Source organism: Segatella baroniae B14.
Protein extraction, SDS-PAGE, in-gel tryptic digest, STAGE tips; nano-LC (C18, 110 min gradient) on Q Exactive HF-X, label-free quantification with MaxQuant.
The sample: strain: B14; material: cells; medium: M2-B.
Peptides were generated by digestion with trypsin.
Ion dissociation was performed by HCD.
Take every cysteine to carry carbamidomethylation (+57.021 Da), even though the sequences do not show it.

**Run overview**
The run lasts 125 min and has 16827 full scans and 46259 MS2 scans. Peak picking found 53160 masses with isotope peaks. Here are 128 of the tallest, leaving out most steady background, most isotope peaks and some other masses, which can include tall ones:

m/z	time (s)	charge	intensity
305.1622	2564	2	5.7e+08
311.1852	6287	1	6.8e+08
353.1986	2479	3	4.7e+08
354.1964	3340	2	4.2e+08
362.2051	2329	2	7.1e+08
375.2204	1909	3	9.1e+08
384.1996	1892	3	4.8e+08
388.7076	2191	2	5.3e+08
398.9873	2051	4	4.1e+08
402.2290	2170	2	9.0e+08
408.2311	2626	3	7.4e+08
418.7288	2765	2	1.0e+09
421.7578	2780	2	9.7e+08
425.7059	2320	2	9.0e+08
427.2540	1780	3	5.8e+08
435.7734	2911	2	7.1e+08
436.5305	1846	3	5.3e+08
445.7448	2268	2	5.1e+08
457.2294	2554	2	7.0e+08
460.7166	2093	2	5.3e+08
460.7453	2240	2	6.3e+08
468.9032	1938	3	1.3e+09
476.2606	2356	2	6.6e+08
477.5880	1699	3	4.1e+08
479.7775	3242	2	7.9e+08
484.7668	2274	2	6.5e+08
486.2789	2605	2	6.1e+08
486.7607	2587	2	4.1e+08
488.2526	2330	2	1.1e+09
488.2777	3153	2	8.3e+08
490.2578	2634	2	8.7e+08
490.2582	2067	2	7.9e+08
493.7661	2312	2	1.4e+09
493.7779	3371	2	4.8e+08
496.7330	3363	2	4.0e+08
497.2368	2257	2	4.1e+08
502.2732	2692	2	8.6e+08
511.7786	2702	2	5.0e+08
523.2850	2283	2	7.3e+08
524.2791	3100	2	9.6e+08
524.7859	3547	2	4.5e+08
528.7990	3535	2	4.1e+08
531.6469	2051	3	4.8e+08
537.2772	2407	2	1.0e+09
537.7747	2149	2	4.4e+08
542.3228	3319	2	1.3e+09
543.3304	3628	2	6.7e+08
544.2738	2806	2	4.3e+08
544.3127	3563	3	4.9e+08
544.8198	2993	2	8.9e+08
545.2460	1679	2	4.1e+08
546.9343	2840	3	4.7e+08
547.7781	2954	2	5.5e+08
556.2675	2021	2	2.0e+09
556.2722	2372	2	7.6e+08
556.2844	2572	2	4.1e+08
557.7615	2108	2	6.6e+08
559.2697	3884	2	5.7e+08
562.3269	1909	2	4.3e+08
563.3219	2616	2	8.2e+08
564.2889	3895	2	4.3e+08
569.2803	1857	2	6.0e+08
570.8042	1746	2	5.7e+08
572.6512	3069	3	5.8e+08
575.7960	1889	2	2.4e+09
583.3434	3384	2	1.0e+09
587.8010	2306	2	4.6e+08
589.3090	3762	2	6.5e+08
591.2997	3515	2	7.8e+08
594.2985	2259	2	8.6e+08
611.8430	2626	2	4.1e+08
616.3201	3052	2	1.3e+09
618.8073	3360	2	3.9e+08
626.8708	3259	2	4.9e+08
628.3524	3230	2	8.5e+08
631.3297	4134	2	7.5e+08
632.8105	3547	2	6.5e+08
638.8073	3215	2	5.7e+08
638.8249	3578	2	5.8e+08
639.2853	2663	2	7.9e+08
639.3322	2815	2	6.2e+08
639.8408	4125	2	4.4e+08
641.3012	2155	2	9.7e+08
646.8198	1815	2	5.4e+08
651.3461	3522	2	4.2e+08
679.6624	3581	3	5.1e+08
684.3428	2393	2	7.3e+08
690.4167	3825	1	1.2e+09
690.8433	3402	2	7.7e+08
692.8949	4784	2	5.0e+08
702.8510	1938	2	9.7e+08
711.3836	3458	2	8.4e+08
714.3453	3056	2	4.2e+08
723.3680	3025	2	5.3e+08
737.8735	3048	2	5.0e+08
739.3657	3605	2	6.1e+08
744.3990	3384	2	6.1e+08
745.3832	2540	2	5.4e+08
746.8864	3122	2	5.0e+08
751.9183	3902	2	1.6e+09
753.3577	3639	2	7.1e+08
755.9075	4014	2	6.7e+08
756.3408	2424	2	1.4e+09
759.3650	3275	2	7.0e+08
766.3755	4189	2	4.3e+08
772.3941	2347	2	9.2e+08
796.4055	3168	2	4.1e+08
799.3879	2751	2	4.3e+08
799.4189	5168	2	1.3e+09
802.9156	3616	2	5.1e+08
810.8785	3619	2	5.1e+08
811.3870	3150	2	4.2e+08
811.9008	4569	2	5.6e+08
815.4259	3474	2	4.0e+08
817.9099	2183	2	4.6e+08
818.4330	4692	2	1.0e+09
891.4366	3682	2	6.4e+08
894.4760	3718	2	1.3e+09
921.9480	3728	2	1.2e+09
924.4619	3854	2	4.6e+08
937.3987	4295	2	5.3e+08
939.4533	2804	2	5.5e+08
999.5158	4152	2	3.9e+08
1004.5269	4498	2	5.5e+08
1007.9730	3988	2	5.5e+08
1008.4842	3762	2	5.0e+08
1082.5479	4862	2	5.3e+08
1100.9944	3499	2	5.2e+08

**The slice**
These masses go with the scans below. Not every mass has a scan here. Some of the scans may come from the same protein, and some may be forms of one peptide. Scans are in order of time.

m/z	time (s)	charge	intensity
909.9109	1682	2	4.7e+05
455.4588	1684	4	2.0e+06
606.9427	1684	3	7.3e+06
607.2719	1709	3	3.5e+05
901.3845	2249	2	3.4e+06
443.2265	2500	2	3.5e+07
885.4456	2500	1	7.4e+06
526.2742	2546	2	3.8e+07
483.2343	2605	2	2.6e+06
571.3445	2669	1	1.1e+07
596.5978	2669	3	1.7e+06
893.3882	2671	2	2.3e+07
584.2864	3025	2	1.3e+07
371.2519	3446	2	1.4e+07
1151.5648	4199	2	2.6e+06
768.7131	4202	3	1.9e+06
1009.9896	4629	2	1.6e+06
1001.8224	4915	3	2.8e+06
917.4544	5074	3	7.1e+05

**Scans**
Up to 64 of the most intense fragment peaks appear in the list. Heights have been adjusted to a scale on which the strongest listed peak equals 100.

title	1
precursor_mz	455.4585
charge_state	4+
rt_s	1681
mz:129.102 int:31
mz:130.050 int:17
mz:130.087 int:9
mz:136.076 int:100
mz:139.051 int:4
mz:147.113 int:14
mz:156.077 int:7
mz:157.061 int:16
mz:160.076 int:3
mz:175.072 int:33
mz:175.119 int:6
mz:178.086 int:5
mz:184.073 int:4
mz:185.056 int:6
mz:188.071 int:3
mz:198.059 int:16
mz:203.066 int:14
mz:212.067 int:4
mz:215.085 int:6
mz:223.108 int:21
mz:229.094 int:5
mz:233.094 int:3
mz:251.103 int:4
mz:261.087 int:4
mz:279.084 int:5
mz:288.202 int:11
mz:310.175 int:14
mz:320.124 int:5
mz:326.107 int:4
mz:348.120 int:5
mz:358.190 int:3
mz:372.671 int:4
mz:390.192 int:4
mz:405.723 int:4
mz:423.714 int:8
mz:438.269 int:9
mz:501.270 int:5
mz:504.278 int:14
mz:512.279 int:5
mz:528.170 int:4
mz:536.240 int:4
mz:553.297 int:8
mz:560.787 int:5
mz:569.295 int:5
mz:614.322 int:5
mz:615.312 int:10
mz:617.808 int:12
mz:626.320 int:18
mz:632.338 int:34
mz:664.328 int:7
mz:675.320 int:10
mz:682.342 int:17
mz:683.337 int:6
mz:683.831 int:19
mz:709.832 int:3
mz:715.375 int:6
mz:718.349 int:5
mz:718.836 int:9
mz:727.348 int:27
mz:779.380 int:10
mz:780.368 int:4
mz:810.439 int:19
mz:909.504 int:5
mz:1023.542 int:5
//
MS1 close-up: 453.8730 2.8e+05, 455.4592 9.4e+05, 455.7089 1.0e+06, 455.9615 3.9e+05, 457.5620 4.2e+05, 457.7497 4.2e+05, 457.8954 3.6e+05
Rank 1: DSYSDNNNVKEDKYK, 0.99
Source protein: Putative lipoprotein (PBR_1293, D8DTP2, Segatella baroniae)
Ions assigned: 129.102 -> y_1-H2O; 130.087 -> y_1-NH3; 136.076 -> imm(Y); 147.113 -> y_1; 175.072 -> a_2; 185.056 -> b_2-H2O; 203.066 -> b_2; 223.108 -> int(SY-CO); 229.094 -> int(NN); 233.094 -> int(SY-H2O); 251.103 -> int(SY); 310.175 -> y_2; 348.120 -> b_3-H2O; 405.723 -> y_6++; 438.269 -> y_3; 501.270 -> int(KEDK); 512.279 -> y_8++; 553.297 -> y_4; 560.787 -> y_9-NH3++; 569.295 -> y_9++; 617.808 -> y_10-NH3++; 626.320 -> y_10++; 664.328 -> y_5-H2O; 675.320 -> y_11-NH3++; 682.342 -> y_5; 683.831 -> y_11++; 718.349 -> y_12-H2O++; 718.836 -> y_12-NH3++; 727.348 -> y_12++; 810.439 -> y_6; 909.504 -> y_7; 1023.542 -> y_8

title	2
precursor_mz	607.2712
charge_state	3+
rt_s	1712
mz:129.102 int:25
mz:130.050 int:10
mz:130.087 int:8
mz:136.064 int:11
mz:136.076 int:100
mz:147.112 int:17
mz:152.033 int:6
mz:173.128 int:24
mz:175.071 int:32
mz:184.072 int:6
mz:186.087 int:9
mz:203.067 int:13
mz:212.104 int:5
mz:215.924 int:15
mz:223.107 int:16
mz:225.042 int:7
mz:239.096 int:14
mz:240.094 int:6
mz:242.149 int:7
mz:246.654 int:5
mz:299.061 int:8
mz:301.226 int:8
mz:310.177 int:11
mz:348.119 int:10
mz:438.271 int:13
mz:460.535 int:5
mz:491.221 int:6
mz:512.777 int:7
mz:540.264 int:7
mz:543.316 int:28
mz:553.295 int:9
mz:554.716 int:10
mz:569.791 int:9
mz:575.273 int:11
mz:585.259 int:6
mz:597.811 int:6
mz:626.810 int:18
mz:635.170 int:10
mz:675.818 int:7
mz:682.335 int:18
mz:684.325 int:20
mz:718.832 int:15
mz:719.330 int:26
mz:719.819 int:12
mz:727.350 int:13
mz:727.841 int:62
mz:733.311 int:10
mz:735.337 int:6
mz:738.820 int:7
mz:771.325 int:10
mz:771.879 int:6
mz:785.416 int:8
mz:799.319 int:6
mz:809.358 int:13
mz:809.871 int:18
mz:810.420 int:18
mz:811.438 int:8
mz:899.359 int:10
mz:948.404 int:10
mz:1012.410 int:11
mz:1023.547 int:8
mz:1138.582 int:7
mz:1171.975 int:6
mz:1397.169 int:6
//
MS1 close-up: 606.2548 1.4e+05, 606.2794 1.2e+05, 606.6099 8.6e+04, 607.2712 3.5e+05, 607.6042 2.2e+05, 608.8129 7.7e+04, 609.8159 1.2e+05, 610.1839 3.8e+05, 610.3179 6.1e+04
Relative to scan 1, the neutral mass is about 0.99 Da heavier. Shared peaks include that scan's b_2, y_1, y_2, y_3, y_4, y_5 and y_8. Shifted by that mass, divided by the ion's charge: scan 1's y_9++ to 569.791, y_10++ to 626.810, y_11++ to 684.325, y_12++ to 727.841.
Rank 1: DSYSDNN[+0.9840]NVKEDKYK, 0.80; or DSYSDNNN[+0.9840]VKEDKYK, 0.10
Source protein: Putative lipoprotein (PBR_1293, D8DTP2, Segatella baroniae)
Ions assigned (first sequence): 129.102 -> y_1-H2O; 130.087 -> y_1-NH3; 136.076 -> imm(Y); 147.112 -> y_1; 175.071 -> a_2; 203.067 -> b_2; 310.177 -> y_2; 348.119 -> b_3-H2O; 438.271 -> y_3; 553.295 -> y_4; 569.791 -> y_9++; 626.810 -> y_10++; 675.818 -> y_11-NH3++; 682.335 -> y_5; 684.325 -> y_11++; 718.832 -> y_12-H2O++; 719.330 -> y_12-NH3++; 727.841 -> y_12++; 1023.547 -> y_8; 1138.582 -> y_9

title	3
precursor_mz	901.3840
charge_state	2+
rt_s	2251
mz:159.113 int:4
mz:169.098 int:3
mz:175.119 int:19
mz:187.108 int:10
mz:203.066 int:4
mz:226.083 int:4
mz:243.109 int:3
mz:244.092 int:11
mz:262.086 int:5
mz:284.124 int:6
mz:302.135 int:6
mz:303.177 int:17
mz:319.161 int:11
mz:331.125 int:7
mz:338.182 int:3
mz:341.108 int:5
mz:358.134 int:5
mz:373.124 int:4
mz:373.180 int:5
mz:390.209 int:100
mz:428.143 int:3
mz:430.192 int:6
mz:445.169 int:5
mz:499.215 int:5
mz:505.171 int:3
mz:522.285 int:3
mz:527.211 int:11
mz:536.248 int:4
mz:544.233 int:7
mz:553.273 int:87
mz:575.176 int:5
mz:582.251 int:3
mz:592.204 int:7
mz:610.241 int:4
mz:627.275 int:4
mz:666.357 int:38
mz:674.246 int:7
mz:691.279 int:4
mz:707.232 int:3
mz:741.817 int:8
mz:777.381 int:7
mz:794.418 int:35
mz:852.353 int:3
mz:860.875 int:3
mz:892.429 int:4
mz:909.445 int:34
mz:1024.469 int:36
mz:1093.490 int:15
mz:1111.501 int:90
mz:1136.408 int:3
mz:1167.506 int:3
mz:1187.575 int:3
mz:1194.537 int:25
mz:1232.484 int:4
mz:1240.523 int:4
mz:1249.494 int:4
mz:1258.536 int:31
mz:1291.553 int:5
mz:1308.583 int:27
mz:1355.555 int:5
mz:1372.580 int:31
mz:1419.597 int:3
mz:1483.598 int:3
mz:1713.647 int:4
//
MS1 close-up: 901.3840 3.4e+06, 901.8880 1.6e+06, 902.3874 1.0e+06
Rank 1: VSDQNM[+15.9949]SDDQLYSQR, 0.99
Source protein: Putative lipoprotein (PBR_1293, D8DTP2, Segatella baroniae)
Ions assigned: 159.113 -> a_2; 169.098 -> b_2-H2O; 175.119 -> y_1; 187.108 -> b_2; 203.066 -> int(SD); 243.109 -> int(QN); 244.092 -> int(DQ); 262.086 -> int(NM[+15.9949]); 284.124 -> b_3-H2O; 302.135 -> b_3; 303.177 -> y_2; 331.125 -> int(SDQ); 358.134 -> int(DQN); 373.180 -> y_3-NH3; 390.209 -> y_3; 430.192 -> b_4; 445.169 -> int(SDQN); 505.171 -> int(DQNM[+15.9949]); 527.211 -> b_5-NH3; 536.248 -> y_4-NH3; 544.233 -> b_5; 553.273 -> y_4; 627.275 -> b_6-CH4SO; 666.357 -> y_5; 674.246 -> b_6-NH3; 741.817 -> y_12-H2O++; 777.381 -> y_6-NH3; 794.418 -> y_6; 909.445 -> y_7; 1024.469 -> y_8; 1093.490 -> y_9-H2O; 1111.501 -> y_9; 1136.408 -> b_10; 1194.537 -> y_10-CH4SO; 1232.484 -> b_11-NH3; 1240.523 -> y_10-H2O; 1249.494 -> b_11; 1258.536 -> y_10; 1308.583 -> y_11-CH4SO; 1355.555 -> y_11-NH3; 1372.580 -> y_11; 1483.598 -> y_12-NH3

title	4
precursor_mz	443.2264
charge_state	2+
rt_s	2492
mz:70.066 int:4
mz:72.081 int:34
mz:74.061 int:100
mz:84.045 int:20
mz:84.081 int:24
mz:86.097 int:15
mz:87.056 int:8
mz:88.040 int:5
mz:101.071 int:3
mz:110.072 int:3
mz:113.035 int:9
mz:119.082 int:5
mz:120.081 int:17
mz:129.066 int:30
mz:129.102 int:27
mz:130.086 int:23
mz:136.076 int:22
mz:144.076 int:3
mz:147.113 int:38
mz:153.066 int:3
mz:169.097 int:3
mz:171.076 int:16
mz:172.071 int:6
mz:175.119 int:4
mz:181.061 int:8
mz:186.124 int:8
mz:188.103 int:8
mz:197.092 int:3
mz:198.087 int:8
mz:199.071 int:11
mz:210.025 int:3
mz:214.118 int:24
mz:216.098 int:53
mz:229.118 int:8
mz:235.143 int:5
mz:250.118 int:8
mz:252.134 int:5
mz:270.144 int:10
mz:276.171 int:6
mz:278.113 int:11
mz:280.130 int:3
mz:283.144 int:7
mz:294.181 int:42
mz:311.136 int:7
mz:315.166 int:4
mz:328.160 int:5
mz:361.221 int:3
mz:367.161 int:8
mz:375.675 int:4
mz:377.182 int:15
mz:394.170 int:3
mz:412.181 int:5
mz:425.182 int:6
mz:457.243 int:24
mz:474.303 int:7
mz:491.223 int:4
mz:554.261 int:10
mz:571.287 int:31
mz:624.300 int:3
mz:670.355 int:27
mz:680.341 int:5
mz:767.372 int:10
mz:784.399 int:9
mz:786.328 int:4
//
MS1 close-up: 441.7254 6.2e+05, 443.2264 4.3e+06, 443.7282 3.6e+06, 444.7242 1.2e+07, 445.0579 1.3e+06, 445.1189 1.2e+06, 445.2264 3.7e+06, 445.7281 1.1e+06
Rank 1: TNVNYFK, 0.99
Source protein: Putative lipoprotein (PBR_1293, D8DTP2, Segatella baroniae)
Ions assigned: 72.081 -> imm(V); 74.061 -> a_1; 84.081 -> imm(K-NH3); 87.056 -> imm(N); 120.081 -> imm(F); 129.102 -> y_1-H2O; 130.086 -> y_1-NH3; 136.076 -> imm(Y); 147.113 -> y_1; 186.124 -> int(NV-CO); 188.103 -> a_2; 198.087 -> b_2-H2O; 199.071 -> b_2-NH3; 214.118 -> int(NV); 216.098 -> b_2; 250.118 -> int(NY-CO); 276.171 -> y_2-H2O; 278.113 -> int(NY); 283.144 -> int(YF-CO); 294.181 -> y_2; 311.136 -> int(YF); 315.166 -> b_3; 328.160 -> int(NVN); 377.182 -> int(VNY); 412.181 -> b_4-NH3; 425.182 -> int(NYF); 457.243 -> y_3; 491.223 -> int(NVNY); 554.261 -> y_4-NH3; 571.287 -> y_4; 670.355 -> y_5; 767.372 -> y_6-NH3; 784.399 -> y_6

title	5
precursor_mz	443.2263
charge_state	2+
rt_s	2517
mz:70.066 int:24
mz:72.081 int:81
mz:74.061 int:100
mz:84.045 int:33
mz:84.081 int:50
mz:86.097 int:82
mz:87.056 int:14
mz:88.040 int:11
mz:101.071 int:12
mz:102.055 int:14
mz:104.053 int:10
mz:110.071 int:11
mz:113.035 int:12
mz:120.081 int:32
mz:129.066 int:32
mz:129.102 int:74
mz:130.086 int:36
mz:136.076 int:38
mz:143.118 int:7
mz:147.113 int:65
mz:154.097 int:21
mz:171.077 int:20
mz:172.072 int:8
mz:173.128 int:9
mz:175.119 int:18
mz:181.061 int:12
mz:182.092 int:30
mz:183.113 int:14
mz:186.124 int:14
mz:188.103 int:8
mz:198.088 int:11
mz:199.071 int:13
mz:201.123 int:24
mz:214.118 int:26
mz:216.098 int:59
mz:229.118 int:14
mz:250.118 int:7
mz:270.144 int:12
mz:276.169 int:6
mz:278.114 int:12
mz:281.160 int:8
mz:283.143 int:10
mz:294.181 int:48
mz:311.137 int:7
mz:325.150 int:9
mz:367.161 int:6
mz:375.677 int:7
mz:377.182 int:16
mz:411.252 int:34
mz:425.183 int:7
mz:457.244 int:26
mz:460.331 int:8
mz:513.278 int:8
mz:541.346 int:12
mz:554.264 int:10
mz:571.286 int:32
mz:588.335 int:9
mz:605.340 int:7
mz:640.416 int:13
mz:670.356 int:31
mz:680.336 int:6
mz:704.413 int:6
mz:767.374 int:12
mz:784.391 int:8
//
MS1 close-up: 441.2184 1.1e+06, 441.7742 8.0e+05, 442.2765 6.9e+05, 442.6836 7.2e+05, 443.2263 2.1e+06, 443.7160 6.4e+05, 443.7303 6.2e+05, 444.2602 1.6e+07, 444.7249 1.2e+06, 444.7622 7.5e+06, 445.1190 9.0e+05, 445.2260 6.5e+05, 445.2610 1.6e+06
The same precursor as scan 4 and at about the same time. The peaks in common include that scan's b_2, y_1, y_2, y_3, y_4 and y_5.
Rank 1: TNVNYFK, 0.99
Source protein: Putative lipoprotein (PBR_1293, D8DTP2, Segatella baroniae)
Ions assigned: 72.081 -> imm(V); 74.061 -> a_1; 84.081 -> imm(K-NH3); 87.056 -> imm(N); 120.081 -> imm(F); 129.102 -> y_1-H2O; 130.086 -> y_1-NH3; 136.076 -> imm(Y); 147.113 -> y_1; 186.124 -> int(NV-CO); 188.103 -> a_2; 198.088 -> b_2-H2O; 199.071 -> b_2-NH3; 214.118 -> int(NV); 216.098 -> b_2; 250.118 -> int(NY-CO); 276.169 -> y_2-H2O; 278.114 -> int(NY); 283.143 -> int(YF-CO); 294.181 -> y_2; 311.137 -> int(YF); 377.182 -> int(VNY); 425.183 -> int(NYF); 457.244 -> y_3; 554.264 -> y_4-NH3; 571.286 -> y_4; 670.356 -> y_5; 767.374 -> y_6-NH3

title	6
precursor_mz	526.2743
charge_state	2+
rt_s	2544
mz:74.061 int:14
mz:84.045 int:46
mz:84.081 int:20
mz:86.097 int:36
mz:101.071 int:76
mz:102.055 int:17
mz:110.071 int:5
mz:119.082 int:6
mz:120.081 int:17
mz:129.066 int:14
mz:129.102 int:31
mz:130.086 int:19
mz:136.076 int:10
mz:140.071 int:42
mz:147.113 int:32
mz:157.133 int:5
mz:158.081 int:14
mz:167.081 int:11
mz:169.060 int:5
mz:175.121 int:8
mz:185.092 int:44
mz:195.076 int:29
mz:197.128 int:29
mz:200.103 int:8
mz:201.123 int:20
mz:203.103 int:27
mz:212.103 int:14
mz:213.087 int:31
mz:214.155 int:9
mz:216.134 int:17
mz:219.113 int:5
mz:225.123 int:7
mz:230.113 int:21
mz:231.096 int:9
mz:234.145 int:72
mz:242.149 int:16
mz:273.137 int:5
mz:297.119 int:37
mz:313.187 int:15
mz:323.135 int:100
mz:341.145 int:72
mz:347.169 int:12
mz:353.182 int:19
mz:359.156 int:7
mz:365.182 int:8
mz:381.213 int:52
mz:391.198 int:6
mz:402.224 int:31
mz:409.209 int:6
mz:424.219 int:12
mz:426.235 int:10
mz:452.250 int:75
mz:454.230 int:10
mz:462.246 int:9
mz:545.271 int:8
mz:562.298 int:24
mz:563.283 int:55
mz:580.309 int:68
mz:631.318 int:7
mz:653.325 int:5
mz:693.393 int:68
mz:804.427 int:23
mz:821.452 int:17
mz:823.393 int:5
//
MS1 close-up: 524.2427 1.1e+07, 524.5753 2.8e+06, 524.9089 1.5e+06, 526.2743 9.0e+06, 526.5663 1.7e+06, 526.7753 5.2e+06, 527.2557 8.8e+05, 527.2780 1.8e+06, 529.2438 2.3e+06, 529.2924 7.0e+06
Rank 1: ETQIQAFSK, 0.99
Source protein: Putative lipoprotein (PBR_1293, D8DTP2, Segatella baroniae)
Ions assigned: 74.061 -> imm(T); 84.045 -> imm(E-H2O); 84.081 -> imm(K-NH3); 86.097 -> imm(L/I); 101.071 -> imm(Q); 102.055 -> a_1; 120.081 -> imm(F); 129.102 -> y_1-H2O; 130.086 -> y_1-NH3; 147.113 -> y_1; 200.103 -> int(QA); 203.103 -> a_2; 212.103 -> int(TQ-H2O); 213.087 -> b_2-H2O; 214.155 -> int(QI-CO); 216.134 -> y_2-H2O; 219.113 -> int(AF); 230.113 -> int(TQ); 231.096 -> b_2; 234.145 -> y_2; 242.149 -> int(QI); 313.187 -> int(IQA); 341.145 -> b_3-H2O; 347.169 -> int(QAF); 359.156 -> b_3; 381.213 -> y_3; 402.224 -> y_7-H2O++; 452.250 -> y_4; 454.230 -> b_4-H2O; 562.298 -> y_5-H2O; 563.283 -> y_5-NH3; 580.309 -> y_5; 653.325 -> b_6-H2O; 693.393 -> y_6; 804.427 -> y_7-NH3; 821.452 -> y_7

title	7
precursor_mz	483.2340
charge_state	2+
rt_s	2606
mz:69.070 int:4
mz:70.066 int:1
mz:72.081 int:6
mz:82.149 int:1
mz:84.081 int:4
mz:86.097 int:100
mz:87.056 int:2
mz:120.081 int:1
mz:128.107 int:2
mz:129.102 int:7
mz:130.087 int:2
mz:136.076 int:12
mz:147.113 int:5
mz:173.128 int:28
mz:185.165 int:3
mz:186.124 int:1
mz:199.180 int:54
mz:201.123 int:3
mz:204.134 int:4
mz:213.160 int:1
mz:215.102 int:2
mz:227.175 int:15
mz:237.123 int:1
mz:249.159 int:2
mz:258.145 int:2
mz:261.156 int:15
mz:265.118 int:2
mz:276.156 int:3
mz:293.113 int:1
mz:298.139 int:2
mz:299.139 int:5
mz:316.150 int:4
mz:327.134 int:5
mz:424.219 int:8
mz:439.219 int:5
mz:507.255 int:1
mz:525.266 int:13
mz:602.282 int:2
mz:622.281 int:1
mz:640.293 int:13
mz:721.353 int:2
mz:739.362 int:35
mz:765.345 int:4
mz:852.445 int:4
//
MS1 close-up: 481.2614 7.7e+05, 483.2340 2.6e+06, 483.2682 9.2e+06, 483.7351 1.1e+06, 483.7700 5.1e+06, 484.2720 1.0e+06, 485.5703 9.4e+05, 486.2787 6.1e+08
Rank 1: SIYYYEK, 0.99
Source protein: Putative lipoprotein (PBR_0387, D8DV15, Segatella baroniae)
Ions assigned: 84.081 -> imm(K-NH3); 86.097 -> imm(L/I); 129.102 -> y_1-H2O; 130.087 -> y_1-NH3; 136.076 -> imm(Y); 147.113 -> y_1; 173.128 -> a_2; 201.123 -> b_2; 258.145 -> y_2-H2O; 265.118 -> int(YE-CO); 276.156 -> y_2; 293.113 -> int(YE); 299.139 -> int(YY-CO); 327.134 -> int(YY); 439.219 -> y_3; 602.282 -> y_4; 765.345 -> y_5
Likely interfering peptide: IIVDTYGGK (2+, m/z 483.27): 204.134 -> y_2; 227.175 -> b_2; 261.156 -> y_3; 424.219 -> y_4; 525.266 -> y_5; 640.293 -> y_6; 739.362 -> y_7; 852.445 -> y_8

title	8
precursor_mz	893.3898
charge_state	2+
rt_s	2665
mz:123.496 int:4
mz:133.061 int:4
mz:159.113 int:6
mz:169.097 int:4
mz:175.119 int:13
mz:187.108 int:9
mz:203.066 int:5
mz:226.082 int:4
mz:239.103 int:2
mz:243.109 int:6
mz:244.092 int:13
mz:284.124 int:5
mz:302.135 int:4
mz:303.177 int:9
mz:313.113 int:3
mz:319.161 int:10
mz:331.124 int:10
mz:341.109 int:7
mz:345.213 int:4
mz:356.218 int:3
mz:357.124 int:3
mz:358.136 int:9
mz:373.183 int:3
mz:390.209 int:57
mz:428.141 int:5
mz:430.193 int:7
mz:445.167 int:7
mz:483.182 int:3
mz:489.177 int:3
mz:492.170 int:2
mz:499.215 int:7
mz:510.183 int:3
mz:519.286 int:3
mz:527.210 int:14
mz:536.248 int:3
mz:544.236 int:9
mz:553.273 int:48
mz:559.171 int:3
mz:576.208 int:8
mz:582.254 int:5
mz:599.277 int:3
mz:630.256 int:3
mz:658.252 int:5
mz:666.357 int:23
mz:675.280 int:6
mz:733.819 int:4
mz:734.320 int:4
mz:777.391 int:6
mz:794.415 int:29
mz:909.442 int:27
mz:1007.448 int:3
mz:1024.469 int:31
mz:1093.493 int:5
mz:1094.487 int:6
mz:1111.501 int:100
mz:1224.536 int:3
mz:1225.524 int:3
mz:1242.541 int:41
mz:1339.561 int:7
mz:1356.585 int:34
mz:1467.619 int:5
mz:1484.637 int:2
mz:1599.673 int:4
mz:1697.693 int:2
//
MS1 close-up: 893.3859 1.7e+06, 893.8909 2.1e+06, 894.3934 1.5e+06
Against scan 3, this peptide measures about 15.99 Da lighter. Shared peaks include scan 3's y_2, y_3, y_4, y_5, y_6, y_7, y_8 and y_9. Moved by the same mass: scan 3's y_10 to 1242.541, y_11 to 1356.585.
Rank 1: VSDQNMSDDQLYSQR, 0.99
Source protein: Putative lipoprotein (PBR_1293, D8DTP2, Segatella baroniae)
Ions assigned: 159.113 -> a_2; 169.097 -> b_2-H2O; 175.119 -> y_1; 187.108 -> b_2; 203.066 -> int(SD); 243.109 -> int(QN); 244.092 -> int(DQ); 284.124 -> b_3-H2O; 302.135 -> b_3; 303.177 -> y_2; 313.113 -> int(SDQ-H2O); 331.124 -> int(SDQ); 358.136 -> int(DQN); 373.183 -> y_3-NH3; 390.209 -> y_3; 430.193 -> b_4; 445.167 -> int(SDQN); 489.177 -> int(DQNM); 527.210 -> b_5-NH3; 536.248 -> y_4-NH3; 544.236 -> b_5; 553.273 -> y_4; 658.252 -> b_6-NH3; 666.357 -> y_5; 675.280 -> b_6; 733.819 -> y_12-H2O++; 734.320 -> y_12-H2O++ isotope; 777.391 -> y_6-NH3; 794.415 -> y_6; 909.442 -> y_7; 1007.448 -> y_8-NH3; 1024.469 -> y_8; 1093.493 -> y_9-H2O; 1094.487 -> y_9-H2O isotope; 1111.501 -> y_9; 1224.536 -> y_10-H2O; 1225.524 -> y_10-NH3; 1242.541 -> y_10; 1339.561 -> y_11-NH3; 1356.585 -> y_11; 1467.619 -> y_12-NH3; 1484.637 -> y_12; 1599.673 -> y_13

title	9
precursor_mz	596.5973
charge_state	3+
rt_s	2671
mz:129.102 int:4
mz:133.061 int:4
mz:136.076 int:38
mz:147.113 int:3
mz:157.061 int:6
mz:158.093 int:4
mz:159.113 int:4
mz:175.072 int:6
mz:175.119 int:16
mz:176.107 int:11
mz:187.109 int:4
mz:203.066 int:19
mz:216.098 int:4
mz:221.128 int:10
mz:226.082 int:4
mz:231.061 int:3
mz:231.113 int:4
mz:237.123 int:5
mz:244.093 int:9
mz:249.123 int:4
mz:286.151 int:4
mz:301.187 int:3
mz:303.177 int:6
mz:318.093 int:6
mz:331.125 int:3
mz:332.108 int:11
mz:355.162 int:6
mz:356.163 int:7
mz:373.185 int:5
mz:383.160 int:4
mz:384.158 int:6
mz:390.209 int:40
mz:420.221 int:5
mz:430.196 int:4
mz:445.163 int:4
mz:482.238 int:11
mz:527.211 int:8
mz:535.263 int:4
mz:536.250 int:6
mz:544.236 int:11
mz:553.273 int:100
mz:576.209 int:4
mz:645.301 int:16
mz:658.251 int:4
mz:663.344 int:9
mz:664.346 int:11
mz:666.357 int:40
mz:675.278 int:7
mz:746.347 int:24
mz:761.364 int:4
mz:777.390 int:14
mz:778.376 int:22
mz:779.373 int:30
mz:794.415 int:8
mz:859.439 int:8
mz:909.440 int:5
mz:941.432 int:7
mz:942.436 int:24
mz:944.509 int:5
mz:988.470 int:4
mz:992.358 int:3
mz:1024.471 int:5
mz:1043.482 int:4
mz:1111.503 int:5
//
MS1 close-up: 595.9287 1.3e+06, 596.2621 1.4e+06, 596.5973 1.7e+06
Rank 1: VSDQNMSDDQLYSQR picked at isotope +2, 0.99
Source protein: Putative lipoprotein (PBR_1293, D8DTP2, Segatella baroniae)
Ions assigned: 136.076 -> imm(Y); 158.093 -> y_1-NH3; 159.113 -> a_2; 175.072 -> int(SD-CO); 175.119 -> y_1; 187.109 -> b_2; 203.066 -> int(SD); 216.098 -> int(SQ); 231.061 -> int(DD); 244.093 -> int(DQ); 286.151 -> y_2-NH3; 303.177 -> y_2; 318.093 -> int(SDD); 331.125 -> int(SDQ); 373.185 -> y_3-NH3; 390.209 -> y_3; 430.196 -> b_4; 527.211 -> b_5-NH3; 535.263 -> y_4-H2O; 536.250 -> y_4-NH3; 544.236 -> b_5; 553.273 -> y_4; 658.251 -> b_6-NH3; 666.357 -> y_5; 675.278 -> b_6; 777.390 -> y_6-NH3; 794.415 -> y_6; 909.440 -> y_7; 992.358 -> b_9; 1024.471 -> y_8; 1111.503 -> y_9

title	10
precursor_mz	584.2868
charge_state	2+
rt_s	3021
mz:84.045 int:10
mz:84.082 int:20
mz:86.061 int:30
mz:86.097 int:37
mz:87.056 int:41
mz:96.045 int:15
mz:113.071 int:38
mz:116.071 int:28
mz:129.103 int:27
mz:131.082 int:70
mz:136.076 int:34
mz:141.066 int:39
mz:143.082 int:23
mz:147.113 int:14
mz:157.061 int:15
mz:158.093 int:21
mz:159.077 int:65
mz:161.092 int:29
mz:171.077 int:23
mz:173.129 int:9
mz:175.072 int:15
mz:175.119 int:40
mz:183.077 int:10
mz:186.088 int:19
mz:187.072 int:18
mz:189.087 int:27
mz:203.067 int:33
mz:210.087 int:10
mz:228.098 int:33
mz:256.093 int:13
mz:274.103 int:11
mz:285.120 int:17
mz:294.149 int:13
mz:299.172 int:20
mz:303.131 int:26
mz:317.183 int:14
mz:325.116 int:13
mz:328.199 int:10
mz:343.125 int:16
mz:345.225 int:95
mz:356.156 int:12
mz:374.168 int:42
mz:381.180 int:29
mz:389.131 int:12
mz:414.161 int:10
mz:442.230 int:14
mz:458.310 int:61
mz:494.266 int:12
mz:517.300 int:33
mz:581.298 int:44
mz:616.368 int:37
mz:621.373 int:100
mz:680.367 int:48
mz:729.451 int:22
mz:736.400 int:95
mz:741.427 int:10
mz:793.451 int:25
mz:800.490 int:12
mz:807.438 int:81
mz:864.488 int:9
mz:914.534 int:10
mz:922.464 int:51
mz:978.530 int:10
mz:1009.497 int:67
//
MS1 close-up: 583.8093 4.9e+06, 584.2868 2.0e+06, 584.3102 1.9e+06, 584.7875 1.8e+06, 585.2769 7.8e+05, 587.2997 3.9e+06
Rank 1: GTSDADYIGIR, 0.99
Source protein: Putative lipoprotein (PBR_0387, D8DV15, Segatella baroniae)
Ions assigned: 86.097 -> imm(L/I); 131.082 -> a_2; 136.076 -> imm(Y); 141.066 -> b_2-H2O; 158.093 -> y_1-NH3; 159.077 -> b_2; 175.072 -> int(SD-CO); 175.119 -> y_1; 187.072 -> int(DA); 203.067 -> int(SD); 228.098 -> b_3-H2O; 256.093 -> int(SDA-H2O); 274.103 -> int(SDA); 328.199 -> y_3-NH3; 343.125 -> b_4-H2O; 345.225 -> y_3; 389.131 -> int(SDAD); 414.161 -> b_5-H2O; 458.310 -> y_4; 621.373 -> y_5; 736.400 -> y_6; 807.438 -> y_7; 922.464 -> y_8; 1009.497 -> y_9
Likely interfering peptide: STNALVSLSM[+15.9949]K (2+, m/z 583.81): 147.113 -> y_1; 189.087 -> b_2; 294.149 -> y_2; 303.131 -> b_3; 374.168 -> b_4; 381.180 -> y_3; 494.266 -> y_4; 581.298 -> y_5; 680.367 -> y_6; 793.451 -> y_7; 864.488 -> y_8; 978.530 -> y_9

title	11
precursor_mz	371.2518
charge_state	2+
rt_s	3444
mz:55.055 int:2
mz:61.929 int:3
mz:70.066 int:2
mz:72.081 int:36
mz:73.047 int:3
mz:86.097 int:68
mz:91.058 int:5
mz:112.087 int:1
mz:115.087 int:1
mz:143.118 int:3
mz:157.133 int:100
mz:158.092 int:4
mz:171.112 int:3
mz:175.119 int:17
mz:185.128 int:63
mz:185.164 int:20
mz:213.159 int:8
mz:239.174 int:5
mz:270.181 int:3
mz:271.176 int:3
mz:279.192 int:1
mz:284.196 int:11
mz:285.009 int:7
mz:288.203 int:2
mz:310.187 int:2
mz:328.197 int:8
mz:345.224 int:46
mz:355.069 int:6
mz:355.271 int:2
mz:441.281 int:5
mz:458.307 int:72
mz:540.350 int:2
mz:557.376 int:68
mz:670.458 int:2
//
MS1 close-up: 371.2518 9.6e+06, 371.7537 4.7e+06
Rank 1: ALVLGIR, 0.99
Source protein: Putative lipoprotein (PBR_1293, D8DTP2, Segatella baroniae)
Ions assigned: 72.081 -> imm(V); 86.097 -> imm(L/I); 112.087 -> imm(R-NH3); 143.118 -> int(LG-CO); 157.133 -> a_2; 158.092 -> y_1-NH3; 171.112 -> int(LG); 175.119 -> y_1; 185.128 -> b_2; 185.164 -> int(LV-CO); 213.159 -> int(LV); 270.181 -> int(VLG); 271.176 -> y_2-NH3; 279.192 -> y_5++; 284.196 -> b_3; 288.203 -> y_2; 328.197 -> y_3-NH3; 345.224 -> y_3; 441.281 -> y_4-NH3; 458.307 -> y_4; 540.350 -> y_5-NH3; 557.376 -> y_5; 670.458 -> y_6

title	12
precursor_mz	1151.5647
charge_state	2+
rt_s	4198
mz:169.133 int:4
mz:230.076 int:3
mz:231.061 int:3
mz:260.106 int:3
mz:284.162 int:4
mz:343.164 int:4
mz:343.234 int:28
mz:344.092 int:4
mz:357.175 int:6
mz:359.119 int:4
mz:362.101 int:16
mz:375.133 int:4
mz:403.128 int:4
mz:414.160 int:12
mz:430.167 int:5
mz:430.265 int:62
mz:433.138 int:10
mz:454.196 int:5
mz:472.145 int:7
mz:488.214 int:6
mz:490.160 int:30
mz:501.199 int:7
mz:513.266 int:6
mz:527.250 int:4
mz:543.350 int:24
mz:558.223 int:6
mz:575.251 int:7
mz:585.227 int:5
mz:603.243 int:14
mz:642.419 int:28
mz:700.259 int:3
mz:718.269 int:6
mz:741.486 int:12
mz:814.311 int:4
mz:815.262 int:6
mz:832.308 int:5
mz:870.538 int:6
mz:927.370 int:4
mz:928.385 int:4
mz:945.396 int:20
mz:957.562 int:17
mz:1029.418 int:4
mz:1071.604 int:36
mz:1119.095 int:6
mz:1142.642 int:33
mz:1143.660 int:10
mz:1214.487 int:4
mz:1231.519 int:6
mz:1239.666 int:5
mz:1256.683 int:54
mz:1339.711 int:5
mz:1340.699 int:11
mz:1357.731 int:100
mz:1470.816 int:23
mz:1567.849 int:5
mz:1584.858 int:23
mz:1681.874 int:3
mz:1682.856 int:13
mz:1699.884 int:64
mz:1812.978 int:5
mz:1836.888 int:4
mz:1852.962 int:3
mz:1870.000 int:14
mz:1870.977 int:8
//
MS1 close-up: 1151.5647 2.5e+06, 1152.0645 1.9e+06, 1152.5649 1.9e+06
Rank 1: DDMAGIDNLTNANSEVVISPVK, 0.99
Source protein: Putative lipoprotein (PBR_1293, D8DTP2, Segatella baroniae)
Ions assigned: 230.076 -> int(DN); 231.061 -> b_2; 260.106 -> int(MAG); 284.162 -> int(SPV); 343.234 -> y_3; 344.092 -> b_3-H2O; 357.175 -> int(AGID); 362.101 -> b_3; 375.133 -> int(DMAG); 430.265 -> y_4; 433.138 -> b_4; 472.145 -> b_5-H2O; 490.160 -> b_5; 543.350 -> y_5; 575.251 -> a_6; 585.227 -> b_6-H2O; 603.243 -> b_6; 642.419 -> y_6; 700.259 -> b_7-H2O; 718.269 -> b_7; 741.486 -> y_7; 814.311 -> b_8-H2O; 832.308 -> b_8; 945.396 -> b_9; 957.562 -> y_9; 1029.418 -> b_10-NH3; 1071.604 -> y_10; 1142.642 -> y_11; 1214.487 -> b_12-NH3; 1231.519 -> b_12; 1239.666 -> y_12-NH3; 1256.683 -> y_12; 1339.711 -> y_13-H2O; 1340.699 -> y_13-NH3; 1357.731 -> y_13; 1470.816 -> y_14; 1584.858 -> y_15; 1681.874 -> y_16-H2O; 1682.856 -> y_16-NH3; 1699.884 -> y_16; 1812.978 -> y_17; 1852.962 -> y_18-NH3; 1870.000 -> y_18

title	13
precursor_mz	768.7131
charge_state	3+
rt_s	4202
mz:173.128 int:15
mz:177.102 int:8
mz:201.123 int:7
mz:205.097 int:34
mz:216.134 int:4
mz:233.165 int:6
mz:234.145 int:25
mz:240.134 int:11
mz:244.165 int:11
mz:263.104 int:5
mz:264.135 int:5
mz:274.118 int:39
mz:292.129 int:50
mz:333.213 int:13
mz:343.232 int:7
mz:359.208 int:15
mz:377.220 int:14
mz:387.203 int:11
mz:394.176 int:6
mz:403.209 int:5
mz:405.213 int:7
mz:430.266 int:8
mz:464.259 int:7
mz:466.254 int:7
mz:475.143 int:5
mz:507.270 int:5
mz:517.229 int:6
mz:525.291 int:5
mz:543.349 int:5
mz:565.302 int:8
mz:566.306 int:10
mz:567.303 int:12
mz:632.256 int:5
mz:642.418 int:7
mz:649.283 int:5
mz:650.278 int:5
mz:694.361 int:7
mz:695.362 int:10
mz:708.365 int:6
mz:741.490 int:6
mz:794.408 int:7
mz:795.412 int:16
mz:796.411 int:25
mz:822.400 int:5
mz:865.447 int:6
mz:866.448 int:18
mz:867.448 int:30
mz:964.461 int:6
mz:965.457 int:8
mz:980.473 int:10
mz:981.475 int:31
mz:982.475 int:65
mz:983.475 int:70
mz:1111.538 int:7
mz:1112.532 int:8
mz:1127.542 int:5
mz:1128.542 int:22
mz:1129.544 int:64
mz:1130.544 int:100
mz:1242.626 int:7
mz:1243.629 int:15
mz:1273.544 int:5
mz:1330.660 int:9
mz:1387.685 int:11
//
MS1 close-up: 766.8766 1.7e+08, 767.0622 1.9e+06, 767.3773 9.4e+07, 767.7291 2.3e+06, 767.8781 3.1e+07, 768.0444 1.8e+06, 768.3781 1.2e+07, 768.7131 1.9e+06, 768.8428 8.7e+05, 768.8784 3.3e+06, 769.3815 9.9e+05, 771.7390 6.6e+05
Rank 1: DDMAGIDNLTNANSEVVISPVK picked at isotope +2, 0.55; or other, 0.45
Source protein: Putative lipoprotein (PBR_1293, D8DTP2, Segatella baroniae), if the peptide is right
Ions assigned: 343.232 -> y_3; 430.266 -> y_4; 543.349 -> y_5; 642.418 -> y_6; 741.490 -> y_7

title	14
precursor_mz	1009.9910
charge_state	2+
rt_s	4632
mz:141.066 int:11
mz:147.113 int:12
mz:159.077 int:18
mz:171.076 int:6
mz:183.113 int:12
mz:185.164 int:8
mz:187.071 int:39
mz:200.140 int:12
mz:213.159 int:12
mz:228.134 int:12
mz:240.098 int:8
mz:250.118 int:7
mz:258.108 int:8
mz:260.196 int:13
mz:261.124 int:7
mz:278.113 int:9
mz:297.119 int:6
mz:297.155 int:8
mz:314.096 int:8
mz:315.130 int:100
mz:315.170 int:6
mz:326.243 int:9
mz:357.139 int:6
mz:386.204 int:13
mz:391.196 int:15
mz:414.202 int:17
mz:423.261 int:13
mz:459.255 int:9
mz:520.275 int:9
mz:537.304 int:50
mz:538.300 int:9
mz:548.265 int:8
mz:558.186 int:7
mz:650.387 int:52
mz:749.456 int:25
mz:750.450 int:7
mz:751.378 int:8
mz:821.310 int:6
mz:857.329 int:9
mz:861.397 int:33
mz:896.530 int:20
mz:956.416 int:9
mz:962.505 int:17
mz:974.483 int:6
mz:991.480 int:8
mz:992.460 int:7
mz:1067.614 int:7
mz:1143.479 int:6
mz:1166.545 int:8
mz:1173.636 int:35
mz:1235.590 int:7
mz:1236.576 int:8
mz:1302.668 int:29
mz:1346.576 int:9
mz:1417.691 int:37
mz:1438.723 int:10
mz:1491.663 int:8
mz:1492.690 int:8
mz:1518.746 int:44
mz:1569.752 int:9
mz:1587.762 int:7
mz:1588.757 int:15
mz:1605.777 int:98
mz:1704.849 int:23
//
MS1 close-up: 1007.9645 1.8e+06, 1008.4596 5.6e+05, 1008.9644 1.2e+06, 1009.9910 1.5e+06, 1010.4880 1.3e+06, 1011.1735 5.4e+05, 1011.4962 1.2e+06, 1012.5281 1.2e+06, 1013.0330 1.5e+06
Rank 1: GEQVSTDEYNFVINYIK, 0.99
Source protein: Putative lipoprotein (PBR_1293, D8DTP2, Segatella baroniae)
Ions assigned: 147.113 -> y_1; 159.077 -> a_2; 185.164 -> int(VI-CO); 187.071 -> b_2; 200.140 -> int(QV-CO); 213.159 -> int(VI); 228.134 -> int(QV); 240.098 -> int(EQ-H2O); 250.118 -> int(YN-CO); 258.108 -> int(EQ); 260.196 -> y_2; 278.113 -> int(YN); 297.119 -> b_3-H2O; 315.130 -> b_3; 386.204 -> a_4; 391.196 -> int(INY); 414.202 -> b_4; 423.261 -> y_3; 520.275 -> y_4-NH3; 537.304 -> y_4; 650.387 -> y_5; 749.456 -> y_6; 896.530 -> y_7; 1173.636 -> y_9; 1302.668 -> y_10; 1417.691 -> y_11; 1518.746 -> y_12; 1587.762 -> y_13-H2O; 1588.757 -> y_13-NH3; 1605.777 -> y_13; 1704.849 -> y_14

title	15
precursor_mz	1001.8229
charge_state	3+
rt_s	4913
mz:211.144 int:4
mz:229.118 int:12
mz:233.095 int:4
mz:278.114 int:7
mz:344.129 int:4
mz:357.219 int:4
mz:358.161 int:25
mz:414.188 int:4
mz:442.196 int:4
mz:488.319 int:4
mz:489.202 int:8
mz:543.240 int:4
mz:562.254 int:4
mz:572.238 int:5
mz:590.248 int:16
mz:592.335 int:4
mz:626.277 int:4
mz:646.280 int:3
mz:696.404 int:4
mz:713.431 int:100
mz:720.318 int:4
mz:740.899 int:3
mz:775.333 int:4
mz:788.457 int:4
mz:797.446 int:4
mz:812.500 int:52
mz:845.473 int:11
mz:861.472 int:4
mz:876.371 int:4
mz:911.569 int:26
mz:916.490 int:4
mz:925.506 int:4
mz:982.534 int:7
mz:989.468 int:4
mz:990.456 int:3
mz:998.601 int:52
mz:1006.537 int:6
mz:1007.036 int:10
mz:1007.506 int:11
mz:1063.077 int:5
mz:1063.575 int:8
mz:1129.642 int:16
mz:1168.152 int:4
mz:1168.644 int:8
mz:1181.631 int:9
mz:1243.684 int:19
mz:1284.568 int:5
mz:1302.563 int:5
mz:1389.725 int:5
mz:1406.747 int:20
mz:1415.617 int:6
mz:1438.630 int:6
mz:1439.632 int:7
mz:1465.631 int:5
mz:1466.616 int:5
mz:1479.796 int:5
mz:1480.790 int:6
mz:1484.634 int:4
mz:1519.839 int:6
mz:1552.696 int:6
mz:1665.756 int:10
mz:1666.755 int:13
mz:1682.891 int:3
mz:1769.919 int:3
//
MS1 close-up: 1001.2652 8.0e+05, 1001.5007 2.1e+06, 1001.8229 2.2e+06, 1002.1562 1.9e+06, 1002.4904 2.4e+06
Rank 1: DLEMTPETNTTSYIYNMSVVPQTLVR picked at isotope +1, 0.98
Source protein: Putative lipoprotein (PBR_0387, D8DV15, Segatella baroniae)
Ions assigned: 229.118 -> b_2; 233.095 -> int(MT); 278.114 -> int(YN); 357.219 -> y_6++; 358.161 -> b_3; 442.196 -> int(PETN); 488.319 -> y_4; 489.202 -> b_4; 543.240 -> int(PETNT); 562.254 -> a_5; 572.238 -> b_5-H2O; 590.248 -> b_5; 696.404 -> y_6-NH3; 713.431 -> y_6; 812.500 -> y_7; 911.569 -> y_8; 998.601 -> y_9; 1129.642 -> y_10; 1243.684 -> y_11; 1302.563 -> b_12-H2O; 1389.725 -> y_12-NH3; 1406.747 -> y_12; 1519.839 -> y_13; 1682.891 -> y_14; 1769.919 -> y_15

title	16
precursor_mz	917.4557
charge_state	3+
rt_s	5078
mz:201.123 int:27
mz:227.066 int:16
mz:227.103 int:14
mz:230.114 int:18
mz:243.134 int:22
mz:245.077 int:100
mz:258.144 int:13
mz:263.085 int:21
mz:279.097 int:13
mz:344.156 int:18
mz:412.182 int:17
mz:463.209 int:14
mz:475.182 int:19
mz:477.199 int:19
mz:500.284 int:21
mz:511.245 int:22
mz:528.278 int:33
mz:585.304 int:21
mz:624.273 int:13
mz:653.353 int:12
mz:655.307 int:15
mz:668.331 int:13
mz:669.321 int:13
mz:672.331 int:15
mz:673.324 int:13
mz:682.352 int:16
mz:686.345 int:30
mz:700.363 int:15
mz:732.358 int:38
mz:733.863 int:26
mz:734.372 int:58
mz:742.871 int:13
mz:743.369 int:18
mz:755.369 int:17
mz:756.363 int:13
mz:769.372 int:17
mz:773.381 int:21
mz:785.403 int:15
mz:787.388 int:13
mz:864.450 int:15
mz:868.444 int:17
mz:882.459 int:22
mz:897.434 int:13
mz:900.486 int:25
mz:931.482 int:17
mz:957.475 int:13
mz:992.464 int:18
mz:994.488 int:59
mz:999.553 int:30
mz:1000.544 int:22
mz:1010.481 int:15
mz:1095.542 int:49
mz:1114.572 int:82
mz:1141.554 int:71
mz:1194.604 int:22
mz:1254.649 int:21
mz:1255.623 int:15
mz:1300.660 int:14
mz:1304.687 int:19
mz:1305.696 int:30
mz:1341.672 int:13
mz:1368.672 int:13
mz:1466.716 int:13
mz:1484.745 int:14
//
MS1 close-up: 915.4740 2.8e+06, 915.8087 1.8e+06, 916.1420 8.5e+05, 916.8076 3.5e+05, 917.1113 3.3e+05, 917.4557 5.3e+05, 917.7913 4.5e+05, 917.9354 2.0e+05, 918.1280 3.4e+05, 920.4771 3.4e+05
Rank 1: TGVNGVTASLVDWTTVTGATQNISLED picked at isotope +1, 0.85; or other, 0.15
Source protein: Putative lipoprotein (PBR_0387, D8DV15, Segatella baroniae)
Ions assigned: 230.114 -> int(TGA); 245.077 -> y_2-H2O; 258.144 -> b_3; 263.085 -> y_2; 344.156 -> int(TQN); 412.182 -> b_5-NH3; 463.209 -> y_4; 500.284 -> a_6; 511.245 -> b_6-NH3; 528.278 -> b_6; 672.331 -> y_6-H2O; 682.352 -> b_8-H2O; 700.363 -> b_8; 769.372 -> b_9-H2O; 787.388 -> b_9; 882.459 -> b_10-H2O; 900.486 -> b_10; 999.553 -> b_11; 1114.572 -> b_12; 1300.660 -> b_13; 1484.745 -> b_15-H2O

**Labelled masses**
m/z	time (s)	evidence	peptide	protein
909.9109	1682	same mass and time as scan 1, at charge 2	DSYSDNNNVKEDKYK	Putative lipoprotein (D8DTP2)
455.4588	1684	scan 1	DSYSDNNNVKEDKYK	Putative lipoprotein (D8DTP2)
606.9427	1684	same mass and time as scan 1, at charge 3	DSYSDNNNVKEDKYK	Putative lipoprotein (D8DTP2)
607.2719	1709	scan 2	DSYSDNN[+0.9840]NVKEDKYK (site uncertain)	Putative lipoprotein (D8DTP2)
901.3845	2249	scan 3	VSDQNM[+15.9949]SDDQLYSQR	Putative lipoprotein (D8DTP2)
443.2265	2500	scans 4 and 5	TNVNYFK	Putative lipoprotein (D8DTP2)
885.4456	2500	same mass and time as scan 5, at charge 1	TNVNYFK	Putative lipoprotein (D8DTP2)
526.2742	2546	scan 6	ETQIQAFSK	Putative lipoprotein (D8DTP2)
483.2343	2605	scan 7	SIYYYEK	Putative lipoprotein (D8DV15)
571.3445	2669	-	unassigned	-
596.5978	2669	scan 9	VSDQNMSDDQLYSQR picked at isotope +2	Putative lipoprotein (D8DTP2)
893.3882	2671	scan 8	VSDQNMSDDQLYSQR	Putative lipoprotein (D8DTP2)
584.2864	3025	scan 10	GTSDADYIGIR	Putative lipoprotein (D8DV15)
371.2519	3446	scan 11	ALVLGIR	Putative lipoprotein (D8DTP2)
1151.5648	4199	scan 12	DDMAGIDNLTNANSEVVISPVK	Putative lipoprotein (D8DTP2)
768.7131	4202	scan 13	DDMAGIDNLTNANSEVVISPVK picked at isotope +2 (uncertain)	Putative lipoprotein (D8DTP2), if the peptide is right
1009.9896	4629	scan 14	GEQVSTDEYNFVINYIK	Putative lipoprotein (D8DTP2)
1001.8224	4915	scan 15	DLEMTPETNTTSYIYNMSVVPQTLVR picked at isotope +1	Putative lipoprotein (D8DV15)
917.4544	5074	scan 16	TGVNGVTASLVDWTTVTGATQNISLED picked at isotope +1	Putative lipoprotein (D8DV15)

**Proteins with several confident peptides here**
- Scans 1, 2, 3, 4, 5, 6, 8, 9, 11, 12 and 14: 7 peptides of Putative lipoprotein (PBR_1293, D8DTP2, Segatella baroniae). These scans cover residues 27-57, 78-99, 116-132, 199-205 and 214-228 of its 535 residues. Scan 13 may belong here too.
- Scans 7, 10, 15 and 16: 4 peptides of Putative lipoprotein (PBR_0387, D8DV15, Segatella baroniae). These scans cover residues 565-601, 609-615 and 654-680 of its 680 residues.